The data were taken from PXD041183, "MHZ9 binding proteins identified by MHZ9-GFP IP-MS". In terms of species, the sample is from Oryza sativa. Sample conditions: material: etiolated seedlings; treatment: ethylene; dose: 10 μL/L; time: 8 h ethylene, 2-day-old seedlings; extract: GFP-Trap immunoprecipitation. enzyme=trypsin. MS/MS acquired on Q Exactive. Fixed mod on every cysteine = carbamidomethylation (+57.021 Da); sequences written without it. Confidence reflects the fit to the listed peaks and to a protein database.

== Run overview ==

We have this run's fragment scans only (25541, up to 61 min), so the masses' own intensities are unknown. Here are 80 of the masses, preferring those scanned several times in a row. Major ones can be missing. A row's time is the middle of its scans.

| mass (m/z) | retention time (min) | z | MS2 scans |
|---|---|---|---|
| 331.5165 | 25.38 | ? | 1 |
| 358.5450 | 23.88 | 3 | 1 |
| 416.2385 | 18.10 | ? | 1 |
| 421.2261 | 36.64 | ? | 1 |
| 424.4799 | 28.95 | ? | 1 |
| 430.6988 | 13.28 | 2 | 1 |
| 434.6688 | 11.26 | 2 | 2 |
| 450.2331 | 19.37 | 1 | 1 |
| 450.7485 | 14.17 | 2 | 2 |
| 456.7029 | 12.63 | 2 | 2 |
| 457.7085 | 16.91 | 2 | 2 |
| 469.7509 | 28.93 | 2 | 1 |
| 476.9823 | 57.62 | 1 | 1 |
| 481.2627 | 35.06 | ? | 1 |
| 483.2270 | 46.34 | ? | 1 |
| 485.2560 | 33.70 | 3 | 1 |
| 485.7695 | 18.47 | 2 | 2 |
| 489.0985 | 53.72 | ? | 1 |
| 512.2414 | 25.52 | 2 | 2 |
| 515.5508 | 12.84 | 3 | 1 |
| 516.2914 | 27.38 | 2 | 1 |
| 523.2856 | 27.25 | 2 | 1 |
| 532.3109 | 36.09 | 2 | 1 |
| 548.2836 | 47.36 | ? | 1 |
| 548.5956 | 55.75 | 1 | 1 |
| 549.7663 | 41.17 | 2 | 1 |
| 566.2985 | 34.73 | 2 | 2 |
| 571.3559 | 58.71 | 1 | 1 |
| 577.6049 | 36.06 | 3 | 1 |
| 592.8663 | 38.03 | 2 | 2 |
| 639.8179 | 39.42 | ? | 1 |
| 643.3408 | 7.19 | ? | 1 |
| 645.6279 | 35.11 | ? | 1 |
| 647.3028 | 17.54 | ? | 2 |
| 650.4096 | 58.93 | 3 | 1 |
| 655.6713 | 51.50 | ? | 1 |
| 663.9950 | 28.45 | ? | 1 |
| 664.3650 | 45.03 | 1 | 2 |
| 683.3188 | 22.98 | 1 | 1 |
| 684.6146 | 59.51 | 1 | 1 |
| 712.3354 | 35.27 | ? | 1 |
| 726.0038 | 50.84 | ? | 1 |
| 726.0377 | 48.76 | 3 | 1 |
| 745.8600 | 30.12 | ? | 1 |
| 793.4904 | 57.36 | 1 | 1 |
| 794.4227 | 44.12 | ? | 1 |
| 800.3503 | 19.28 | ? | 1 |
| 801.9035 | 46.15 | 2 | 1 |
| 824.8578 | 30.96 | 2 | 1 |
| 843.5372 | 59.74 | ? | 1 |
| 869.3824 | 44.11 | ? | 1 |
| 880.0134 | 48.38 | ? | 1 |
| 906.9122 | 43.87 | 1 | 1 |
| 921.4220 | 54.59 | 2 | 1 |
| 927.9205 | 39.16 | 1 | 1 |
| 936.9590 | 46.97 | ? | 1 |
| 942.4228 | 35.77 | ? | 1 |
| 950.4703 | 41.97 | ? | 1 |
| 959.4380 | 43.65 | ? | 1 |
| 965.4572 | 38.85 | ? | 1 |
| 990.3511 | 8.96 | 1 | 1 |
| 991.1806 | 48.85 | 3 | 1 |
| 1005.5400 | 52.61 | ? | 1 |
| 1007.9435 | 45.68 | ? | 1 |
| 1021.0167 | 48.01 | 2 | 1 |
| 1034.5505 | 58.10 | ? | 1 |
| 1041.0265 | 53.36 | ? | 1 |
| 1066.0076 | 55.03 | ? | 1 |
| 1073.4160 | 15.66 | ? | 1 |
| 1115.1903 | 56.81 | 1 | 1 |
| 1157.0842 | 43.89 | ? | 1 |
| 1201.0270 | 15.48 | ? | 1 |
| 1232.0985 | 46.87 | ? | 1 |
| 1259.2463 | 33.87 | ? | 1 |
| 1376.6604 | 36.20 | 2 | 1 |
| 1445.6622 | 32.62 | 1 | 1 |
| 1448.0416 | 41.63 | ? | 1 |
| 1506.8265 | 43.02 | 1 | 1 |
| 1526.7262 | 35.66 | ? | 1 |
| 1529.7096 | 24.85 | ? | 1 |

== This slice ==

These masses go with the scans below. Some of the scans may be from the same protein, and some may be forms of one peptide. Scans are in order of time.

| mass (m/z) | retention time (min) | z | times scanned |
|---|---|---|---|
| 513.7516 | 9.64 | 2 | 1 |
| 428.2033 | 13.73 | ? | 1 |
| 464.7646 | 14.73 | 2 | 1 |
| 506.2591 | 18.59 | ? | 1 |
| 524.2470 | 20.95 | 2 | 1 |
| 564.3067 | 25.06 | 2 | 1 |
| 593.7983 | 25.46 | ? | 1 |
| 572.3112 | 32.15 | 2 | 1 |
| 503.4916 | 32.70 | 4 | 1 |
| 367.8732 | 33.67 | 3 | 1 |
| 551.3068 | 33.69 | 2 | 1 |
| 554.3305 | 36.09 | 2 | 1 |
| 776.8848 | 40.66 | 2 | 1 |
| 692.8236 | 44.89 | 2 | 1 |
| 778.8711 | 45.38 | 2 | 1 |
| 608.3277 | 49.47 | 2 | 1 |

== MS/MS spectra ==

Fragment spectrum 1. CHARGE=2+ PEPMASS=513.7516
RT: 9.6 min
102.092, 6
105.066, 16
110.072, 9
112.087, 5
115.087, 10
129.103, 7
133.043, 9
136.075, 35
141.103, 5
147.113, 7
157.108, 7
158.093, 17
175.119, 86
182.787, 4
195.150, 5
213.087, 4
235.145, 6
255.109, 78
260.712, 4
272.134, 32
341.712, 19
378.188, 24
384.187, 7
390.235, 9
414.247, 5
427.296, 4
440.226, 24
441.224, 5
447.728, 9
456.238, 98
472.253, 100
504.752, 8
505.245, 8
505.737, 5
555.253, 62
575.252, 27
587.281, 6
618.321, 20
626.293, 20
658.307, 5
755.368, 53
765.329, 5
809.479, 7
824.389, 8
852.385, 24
Peak annotations:
112.087,R-17 immonium
157.108,y1-18
158.093,y1-17
175.119,y1
255.109,b2-17
272.134,b2
378.188,y7(2+)
384.187,y3-17
440.226,b4
447.728,y8-17(2+)
456.238,y8(2+)
472.253,y4
504.752,prec-18(2+)
505.245,prec-17(2+)
555.253,b5
587.281,y5
626.293,b6
755.368,y7
824.389,a8
852.385,b8
Peptide call: DRPADAPER
Confidence in the match: high, 99%
From: Os03g0314500 protein (Os03g0314500, A0A0P0VWM0)

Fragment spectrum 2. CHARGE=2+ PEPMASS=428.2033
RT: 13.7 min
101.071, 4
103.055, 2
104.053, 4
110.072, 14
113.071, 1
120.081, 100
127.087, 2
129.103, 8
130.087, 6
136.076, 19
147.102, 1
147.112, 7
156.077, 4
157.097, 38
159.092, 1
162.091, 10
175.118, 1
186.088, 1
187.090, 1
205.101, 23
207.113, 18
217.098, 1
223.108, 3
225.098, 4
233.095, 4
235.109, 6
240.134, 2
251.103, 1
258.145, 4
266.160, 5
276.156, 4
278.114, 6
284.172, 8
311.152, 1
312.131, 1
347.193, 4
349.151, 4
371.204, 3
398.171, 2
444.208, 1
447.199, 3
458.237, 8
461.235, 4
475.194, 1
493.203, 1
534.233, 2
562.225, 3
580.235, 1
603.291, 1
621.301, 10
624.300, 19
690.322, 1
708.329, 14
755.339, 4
Peak annotations:
110.072,H immonium
120.081,F immonium
129.103,y1-18
130.087,y1-17
136.076,Y immonium
147.112,y1
207.113,a2
217.098,b2-18
223.108,internal SY-28
225.098,internal SH
235.109,b2
251.103,internal SY
266.160,y2-18
284.172,y2
311.152,y5(2+)
312.131,internal SSH
371.204,y3
398.171,b3
458.237,y4
475.194,internal YSSH
603.291,y5-18
621.301,y5
690.322,y6-18
708.329,y6
Peptide call: FSYSSHK
Confidence in the match: high, 99%
From: 5-methyltetrahydropteroyltriglutamate--homocysteine methyltransferase 1 (Os12g0623900, Q2QLY5) (or a close relative)

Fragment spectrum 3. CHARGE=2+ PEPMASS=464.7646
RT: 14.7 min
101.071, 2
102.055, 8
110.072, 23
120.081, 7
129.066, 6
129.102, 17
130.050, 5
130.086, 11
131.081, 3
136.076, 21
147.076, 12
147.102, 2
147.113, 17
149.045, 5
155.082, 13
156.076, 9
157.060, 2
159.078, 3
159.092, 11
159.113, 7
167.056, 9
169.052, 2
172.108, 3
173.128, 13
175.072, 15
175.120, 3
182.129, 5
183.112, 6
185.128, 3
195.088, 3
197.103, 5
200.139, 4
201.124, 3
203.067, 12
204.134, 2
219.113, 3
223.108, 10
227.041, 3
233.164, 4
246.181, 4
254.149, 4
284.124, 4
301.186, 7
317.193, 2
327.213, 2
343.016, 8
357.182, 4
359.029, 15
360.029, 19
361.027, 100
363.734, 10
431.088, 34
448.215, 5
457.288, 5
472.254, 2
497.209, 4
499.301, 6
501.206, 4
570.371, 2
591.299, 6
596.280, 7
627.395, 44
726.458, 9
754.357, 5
Peak annotations:
129.102,y1-18
130.086,y1-17
147.113,y1
175.072,a2
203.067,b2
204.134,y2
284.124,b3-18
301.186,y3
327.213,internal GIR
363.734,y7(2+)
457.288,y4
570.371,y5
627.395,y6
726.458,y7
Peptide call: DSVGIRPGK
Confidence in the match: high, 99%
From: Os07g0180900 protein (Os07g0180900, Q0D868)

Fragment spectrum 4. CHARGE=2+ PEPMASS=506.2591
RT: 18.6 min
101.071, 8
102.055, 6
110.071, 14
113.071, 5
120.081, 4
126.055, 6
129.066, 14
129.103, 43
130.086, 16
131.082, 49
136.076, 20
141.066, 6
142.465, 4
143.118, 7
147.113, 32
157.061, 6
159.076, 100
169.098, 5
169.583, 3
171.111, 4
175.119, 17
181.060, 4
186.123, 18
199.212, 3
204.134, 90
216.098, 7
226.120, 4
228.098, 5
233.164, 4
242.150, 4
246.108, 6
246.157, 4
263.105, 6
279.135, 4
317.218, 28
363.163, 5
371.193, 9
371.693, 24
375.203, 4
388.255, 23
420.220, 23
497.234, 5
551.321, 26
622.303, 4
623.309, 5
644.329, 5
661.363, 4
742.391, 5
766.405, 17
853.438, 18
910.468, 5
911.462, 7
Peak annotations:
101.071,Q immonium
129.103,y1-18
130.086,y1-17
131.082,a2
136.076,Y immonium
141.066,b2-18
143.118,internal IG-28
147.113,y1
159.076,b2
171.111,internal IG
186.123,y2-18
204.134,y2
216.098,internal SQ
228.098,b3-18
242.150,internal AIG
246.108,b3
317.218,y3
363.163,internal QYA
388.255,y4
551.321,y5
766.405,y7
853.438,y8
910.468,y9
Peptide call: TGSSQYAIGK
Confidence in the match: high, 99%
From: Histone-like protein (OSJNBa0052F07.24, Q0DMQ1)

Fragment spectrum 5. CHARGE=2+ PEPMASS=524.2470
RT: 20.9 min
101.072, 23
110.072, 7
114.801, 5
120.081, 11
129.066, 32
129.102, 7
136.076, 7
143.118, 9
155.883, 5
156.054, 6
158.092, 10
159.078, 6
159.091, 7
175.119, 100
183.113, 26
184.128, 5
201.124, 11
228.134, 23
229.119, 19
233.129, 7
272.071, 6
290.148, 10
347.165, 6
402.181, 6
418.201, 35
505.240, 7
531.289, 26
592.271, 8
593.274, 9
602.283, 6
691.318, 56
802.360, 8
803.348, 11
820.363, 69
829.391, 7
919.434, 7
Peak annotations:
101.072,a2
129.066,b2
158.092,y1-17
175.119,y1
201.124,internal VE-28
228.134,b3
229.119,internal VE
290.148,y2
402.181,internal CLQ
418.201,y3
531.289,y4
691.318,y5
802.360,y6-18
820.363,y6
919.434,y7
Peptide call: GAVECLQDR
Confidence in the match: high, 99%
From: cDNA clone:J013151C17, full insert sequence (B7EEX2)

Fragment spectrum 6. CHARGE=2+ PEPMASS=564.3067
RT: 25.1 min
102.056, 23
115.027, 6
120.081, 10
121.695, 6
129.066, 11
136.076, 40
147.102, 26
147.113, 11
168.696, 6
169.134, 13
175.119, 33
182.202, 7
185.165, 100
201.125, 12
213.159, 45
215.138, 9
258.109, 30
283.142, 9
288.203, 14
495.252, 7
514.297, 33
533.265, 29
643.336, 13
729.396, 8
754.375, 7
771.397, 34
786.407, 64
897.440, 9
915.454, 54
Peak annotations:
102.056,E immonium
129.066,internal GA
175.119,y1
185.165,a2
213.159,b2
533.265,y5
729.396,y7
786.407,y8
897.440,y9-18
915.454,y9
Peptide call: VLEGPVGATER
Confidence in the match: high, 99%
From: Nucleic acid binding protein (OsJ_32483, A0A8J8YKK3)

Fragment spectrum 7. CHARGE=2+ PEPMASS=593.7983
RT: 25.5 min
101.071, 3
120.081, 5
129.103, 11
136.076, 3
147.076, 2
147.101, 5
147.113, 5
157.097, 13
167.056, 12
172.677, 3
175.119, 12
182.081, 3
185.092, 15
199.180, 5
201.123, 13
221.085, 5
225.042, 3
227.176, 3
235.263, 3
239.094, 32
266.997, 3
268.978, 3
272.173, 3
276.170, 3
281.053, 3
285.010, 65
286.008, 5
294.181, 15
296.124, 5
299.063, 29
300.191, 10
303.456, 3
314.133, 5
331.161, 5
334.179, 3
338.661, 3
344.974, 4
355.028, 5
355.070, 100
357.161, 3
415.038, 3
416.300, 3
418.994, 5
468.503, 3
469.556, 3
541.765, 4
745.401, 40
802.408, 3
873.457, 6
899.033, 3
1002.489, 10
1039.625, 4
Peak annotations:
101.071,Q immonium
157.097,a2
175.119,y1
185.092,b2
276.170,y2
296.124,b3-18
314.133,b3
357.161,internal QPM
541.765,y9-17(2+)
745.401,y6
873.457,y7
1002.489,y8
Peptide call: SPEQPMQITR
Confidence in the match: medium, 75%
From: Os03g0314500 protein (Os03g0314500, A0A0P0VWM0), if the peptide is right

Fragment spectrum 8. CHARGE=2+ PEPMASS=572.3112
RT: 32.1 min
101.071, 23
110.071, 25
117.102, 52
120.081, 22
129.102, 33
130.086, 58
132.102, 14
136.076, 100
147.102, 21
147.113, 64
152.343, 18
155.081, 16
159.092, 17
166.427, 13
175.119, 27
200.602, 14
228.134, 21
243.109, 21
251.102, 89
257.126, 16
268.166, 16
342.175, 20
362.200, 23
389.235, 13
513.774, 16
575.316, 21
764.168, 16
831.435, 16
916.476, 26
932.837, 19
Peak annotations:
101.071,Q immonium
129.102,y1-18
130.086,y1-17
147.113,y1
159.092,W immonium
228.134,b2
342.175,b3
389.235,y3
513.774,y8-18(2+)
575.316,y4
916.476,y7
Peptide call: VQNQVWLEK
Confidence in the match: high, 98%
From: cDNA clone:J013151C17, full insert sequence (B7EEX2)

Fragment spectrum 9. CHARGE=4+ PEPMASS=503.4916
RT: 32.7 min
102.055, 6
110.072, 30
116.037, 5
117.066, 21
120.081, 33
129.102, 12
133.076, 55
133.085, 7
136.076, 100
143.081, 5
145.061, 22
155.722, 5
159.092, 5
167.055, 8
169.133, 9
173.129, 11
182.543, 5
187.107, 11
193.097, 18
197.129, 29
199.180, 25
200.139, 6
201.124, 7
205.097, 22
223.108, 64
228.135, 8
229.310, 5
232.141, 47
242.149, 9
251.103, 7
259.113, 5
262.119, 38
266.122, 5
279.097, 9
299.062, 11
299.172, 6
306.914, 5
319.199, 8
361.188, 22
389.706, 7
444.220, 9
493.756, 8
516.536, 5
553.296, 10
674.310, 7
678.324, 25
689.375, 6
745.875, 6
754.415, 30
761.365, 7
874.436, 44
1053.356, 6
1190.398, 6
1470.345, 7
Peak annotations:
110.072,H immonium
117.066,a2
120.081,F immonium
136.076,Y immonium
145.061,b2
228.135,internal VAG
232.141,y2
444.220,y4
678.324,y6
874.436,y8
Peptide call: SGYDVAGHVNHPVFSPDGR
Confidence in the match: medium, 80%
From: Os03g0314500 protein (Os03g0314500, A0A0P0VWM0), if the peptide is right

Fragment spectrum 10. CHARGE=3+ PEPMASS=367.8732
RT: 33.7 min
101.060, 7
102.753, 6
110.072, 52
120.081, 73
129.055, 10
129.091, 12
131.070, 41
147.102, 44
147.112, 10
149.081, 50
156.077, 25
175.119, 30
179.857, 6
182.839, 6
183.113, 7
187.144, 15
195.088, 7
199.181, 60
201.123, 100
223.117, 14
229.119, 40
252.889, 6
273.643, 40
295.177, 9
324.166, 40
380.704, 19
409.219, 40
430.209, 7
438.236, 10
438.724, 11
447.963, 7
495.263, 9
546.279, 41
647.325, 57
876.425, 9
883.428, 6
Peak annotations:
110.072,H immonium
175.119,y1
199.181,a2
201.123,internal LD-28
229.119,internal LD
273.643,y4(2+)
324.166,y5(2+)
380.704,y6(2+)
409.219,y3
546.279,y4
647.325,y5
Peptide call: ILDITHAYR
Confidence in the match: high, 99%
From: Cyclase-like protein 1 (CYL1, Q6ZIF9)

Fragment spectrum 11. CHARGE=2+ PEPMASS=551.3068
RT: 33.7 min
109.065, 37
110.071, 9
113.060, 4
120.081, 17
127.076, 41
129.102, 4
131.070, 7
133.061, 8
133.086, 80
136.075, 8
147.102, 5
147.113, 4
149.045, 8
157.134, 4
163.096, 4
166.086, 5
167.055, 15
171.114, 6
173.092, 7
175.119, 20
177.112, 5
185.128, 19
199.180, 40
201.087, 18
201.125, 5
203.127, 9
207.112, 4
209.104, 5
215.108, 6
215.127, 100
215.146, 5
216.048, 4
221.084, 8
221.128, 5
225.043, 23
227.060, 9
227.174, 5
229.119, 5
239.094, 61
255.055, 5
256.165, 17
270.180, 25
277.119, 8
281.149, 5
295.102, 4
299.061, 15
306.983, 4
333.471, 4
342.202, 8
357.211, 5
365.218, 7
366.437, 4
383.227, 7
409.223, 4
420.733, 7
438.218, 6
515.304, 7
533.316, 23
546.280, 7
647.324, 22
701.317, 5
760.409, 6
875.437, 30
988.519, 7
Same neutral mass as scan 10, in a different charge state and at about the same time. Shared peaks include scan 10's y1, y3, y4 and y5.
Peak annotations:
110.071,H immonium
136.075,Y immonium
175.119,y1
199.180,a2
227.174,b2
342.202,b3
409.223,y3
438.218,y7(2+)
546.280,y4
647.324,y5
760.409,y6
875.437,y7
988.519,y8
Peptide call: ILDITHAYR
Confidence in the match: high, 99%
From: Cyclase-like protein 1 (CYL1, Q6ZIF9)

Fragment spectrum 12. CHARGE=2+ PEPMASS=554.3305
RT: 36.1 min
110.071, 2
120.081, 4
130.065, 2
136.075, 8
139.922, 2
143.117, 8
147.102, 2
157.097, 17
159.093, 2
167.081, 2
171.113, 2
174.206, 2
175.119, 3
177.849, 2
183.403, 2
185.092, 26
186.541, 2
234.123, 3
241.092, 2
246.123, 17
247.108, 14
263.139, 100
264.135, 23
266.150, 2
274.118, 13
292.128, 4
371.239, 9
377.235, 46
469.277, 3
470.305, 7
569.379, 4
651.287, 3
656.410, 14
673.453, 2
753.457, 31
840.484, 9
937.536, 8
Peak annotations:
143.117,a2
171.113,b2
175.119,y1
371.239,y3
377.235,y7(2+)
469.277,y9(2+)
470.305,y4
569.379,y5
656.410,y6
753.457,y7
840.484,y8
937.536,y9
Peptide call: GLPSPSVVPVR
Confidence in the match: high, 99%
From: Acyl transferase 15 (AT15, Q7XHC4)

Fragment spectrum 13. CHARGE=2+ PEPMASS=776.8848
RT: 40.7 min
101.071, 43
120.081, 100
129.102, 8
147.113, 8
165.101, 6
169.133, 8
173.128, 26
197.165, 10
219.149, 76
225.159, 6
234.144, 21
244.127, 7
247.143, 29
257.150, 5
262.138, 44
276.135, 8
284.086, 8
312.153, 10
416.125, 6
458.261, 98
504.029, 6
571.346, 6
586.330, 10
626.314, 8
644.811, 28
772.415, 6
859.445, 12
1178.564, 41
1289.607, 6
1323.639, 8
Peak annotations:
101.071,Q immonium
120.081,F immonium
129.102,y1-18
147.113,y1
219.149,a2
244.127,y2-18
247.143,b2
262.138,y2
276.135,internal FQ
312.153,internal PVD
458.261,y4
571.346,y5
644.811,y12-18(2+)
772.415,y7
859.445,y8
1178.564,y11
1289.607,y12-17
Peptide call: VFQGDFSSNLPVDK
Confidence in the match: high, 99%
From: 6-phosphogluconate dehydrogenase, decarboxylating 1 (G6PGH1, Q9LI00)

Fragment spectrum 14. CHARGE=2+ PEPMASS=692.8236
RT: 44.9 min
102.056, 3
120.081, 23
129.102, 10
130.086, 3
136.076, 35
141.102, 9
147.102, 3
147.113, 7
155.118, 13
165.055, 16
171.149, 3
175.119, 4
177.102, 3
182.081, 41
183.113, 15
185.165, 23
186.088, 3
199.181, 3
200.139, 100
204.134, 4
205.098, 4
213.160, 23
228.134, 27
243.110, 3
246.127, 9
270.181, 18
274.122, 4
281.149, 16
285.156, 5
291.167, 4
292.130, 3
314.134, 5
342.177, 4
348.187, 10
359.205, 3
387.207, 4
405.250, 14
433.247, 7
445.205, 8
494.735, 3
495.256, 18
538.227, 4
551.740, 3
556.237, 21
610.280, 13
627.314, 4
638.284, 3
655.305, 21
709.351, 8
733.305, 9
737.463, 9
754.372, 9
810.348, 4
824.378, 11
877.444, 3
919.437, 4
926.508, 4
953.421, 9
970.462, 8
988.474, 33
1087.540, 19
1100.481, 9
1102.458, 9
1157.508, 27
Peak annotations:
102.056,E immonium
120.081,F immonium
129.102,y1-18
130.086,y1-17
147.113,y1
200.139,a2
204.134,y2
228.134,b2
285.156,b3
291.167,y3
292.130,internal FGS
348.187,y4
495.256,y5
610.280,y6
709.351,y7
824.378,y8
953.421,y9
1100.481,y10
1157.508,y11
Peptide call: NIGFEDVDFGSGK
Confidence in the match: high, 99%
From: Acyl transferase 15 (AT15, Q7XHC4)

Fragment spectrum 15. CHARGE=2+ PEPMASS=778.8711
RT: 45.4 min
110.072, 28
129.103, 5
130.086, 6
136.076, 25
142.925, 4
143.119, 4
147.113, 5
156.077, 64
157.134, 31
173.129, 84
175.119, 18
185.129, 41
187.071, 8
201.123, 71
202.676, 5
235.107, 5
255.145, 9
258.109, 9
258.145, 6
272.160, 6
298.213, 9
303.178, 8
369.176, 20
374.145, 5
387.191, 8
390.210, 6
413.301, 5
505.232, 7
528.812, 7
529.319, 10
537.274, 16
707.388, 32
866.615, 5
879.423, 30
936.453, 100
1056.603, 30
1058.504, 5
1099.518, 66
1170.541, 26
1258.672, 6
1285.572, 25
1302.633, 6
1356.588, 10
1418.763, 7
Peak annotations:
136.076,Y immonium
157.134,internal LA-28
173.129,a2
175.119,y1
185.129,internal LA
187.071,internal AD
201.123,b2
235.107,internal AY
258.109,internal ADA
272.160,b3
303.178,y3
369.176,b4-18
387.191,b4
390.210,y4
537.274,y5
707.388,y7
879.423,y9
936.453,y10
1099.518,y11
1170.541,y12
1285.572,y13
Peptide call: SLADAYGGDGLFSGAR
Confidence in the match: high, 99%
From: Os03g0314500 protein (Os03g0314500, A0A0P0VWM0)

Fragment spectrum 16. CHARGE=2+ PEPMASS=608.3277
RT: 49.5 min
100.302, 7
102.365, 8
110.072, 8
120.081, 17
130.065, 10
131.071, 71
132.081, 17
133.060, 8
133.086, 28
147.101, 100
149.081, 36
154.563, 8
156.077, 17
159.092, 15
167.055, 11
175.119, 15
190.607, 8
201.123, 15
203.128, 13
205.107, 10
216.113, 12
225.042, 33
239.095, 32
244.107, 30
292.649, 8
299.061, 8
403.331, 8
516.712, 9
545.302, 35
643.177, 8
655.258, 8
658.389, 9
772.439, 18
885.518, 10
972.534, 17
Peak annotations:
159.092,W immonium
175.119,y1
216.113,a2
244.107,b2
545.302,y5
658.389,y6
772.439,y7
885.518,y8
972.534,y9
Peptide call: GWSLNLGELAR
Confidence in the match: high, 99%
From: 6-phosphogluconate dehydrogenase, decarboxylating 1 (G6PGH1, Q9LI00)

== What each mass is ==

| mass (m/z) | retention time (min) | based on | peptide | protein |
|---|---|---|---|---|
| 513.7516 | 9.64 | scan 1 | DRPADAPER | Os03g0314500 protein (A0A0P0VWM0) |
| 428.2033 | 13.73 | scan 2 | FSYSSHK | Os12g0623900 (or a close relative) |
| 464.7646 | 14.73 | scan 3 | DSVGIRPGK | Os07g0180900 protein (Q0D868) |
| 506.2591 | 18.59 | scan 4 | TGSSQYAIGK | Histone-like protein (Q0DMQ1) |
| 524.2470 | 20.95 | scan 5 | GAVECLQDR | cDNA clone:J013151C17, full insert sequence (B7EEX2) |
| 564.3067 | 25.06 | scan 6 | VLEGPVGATER | Nucleic acid binding protein (A0A8J8YKK3) |
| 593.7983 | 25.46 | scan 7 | SPEQPMQITR (uncertain) | Os03g0314500 protein (A0A0P0VWM0), if the peptide is right |
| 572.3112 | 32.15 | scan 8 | VQNQVWLEK | cDNA clone:J013151C17, full insert sequence (B7EEX2) |
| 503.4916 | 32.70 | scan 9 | SGYDVAGHVNHPVFSPDGR (uncertain) | Os03g0314500 protein (A0A0P0VWM0), if the peptide is right |
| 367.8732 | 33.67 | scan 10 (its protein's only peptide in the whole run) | ILDITHAYR | CYL1 (rests on one peptide) |
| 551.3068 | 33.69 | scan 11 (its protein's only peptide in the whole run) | ILDITHAYR | CYL1 (rests on one peptide) |
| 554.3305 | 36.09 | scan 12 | GLPSPSVVPVR | AT15 |
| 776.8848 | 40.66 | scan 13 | VFQGDFSSNLPVDK | G6PGH1 |
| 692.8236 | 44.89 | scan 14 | NIGFEDVDFGSGK | AT15 |
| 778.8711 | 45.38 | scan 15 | SLADAYGGDGLFSGAR | Os03g0314500 protein (A0A0P0VWM0) |
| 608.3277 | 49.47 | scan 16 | GWSLNLGELAR | G6PGH1 |

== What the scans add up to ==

- Scans 1 and 15: 2 peptides of Os03g0314500 protein (Os03g0314500, A0A0P0VWM0). These scans cover residues 137-152 and 588-596 of its 755 residues. Scans 7 and 9 may belong here too.
- Scans 5 and 8: 2 peptides of cDNA clone:J013151C17, full insert sequence (B7EEX2). These scans cover residues 179-187 and 266-274 of its 403 residues.
- Scans 12 and 14: 2 peptides of Acyl transferase 15 (AT15, Q7XHC4). These scans cover residues 185-195 and 364-376 of its 434 residues.
- Scans 13 and 16: 2 peptides of 6-phosphogluconate dehydrogenase, decarboxylating 1 (G6PGH1, Q9LI00). These scans cover residues 306-319 and 353-363 of its 480 residues.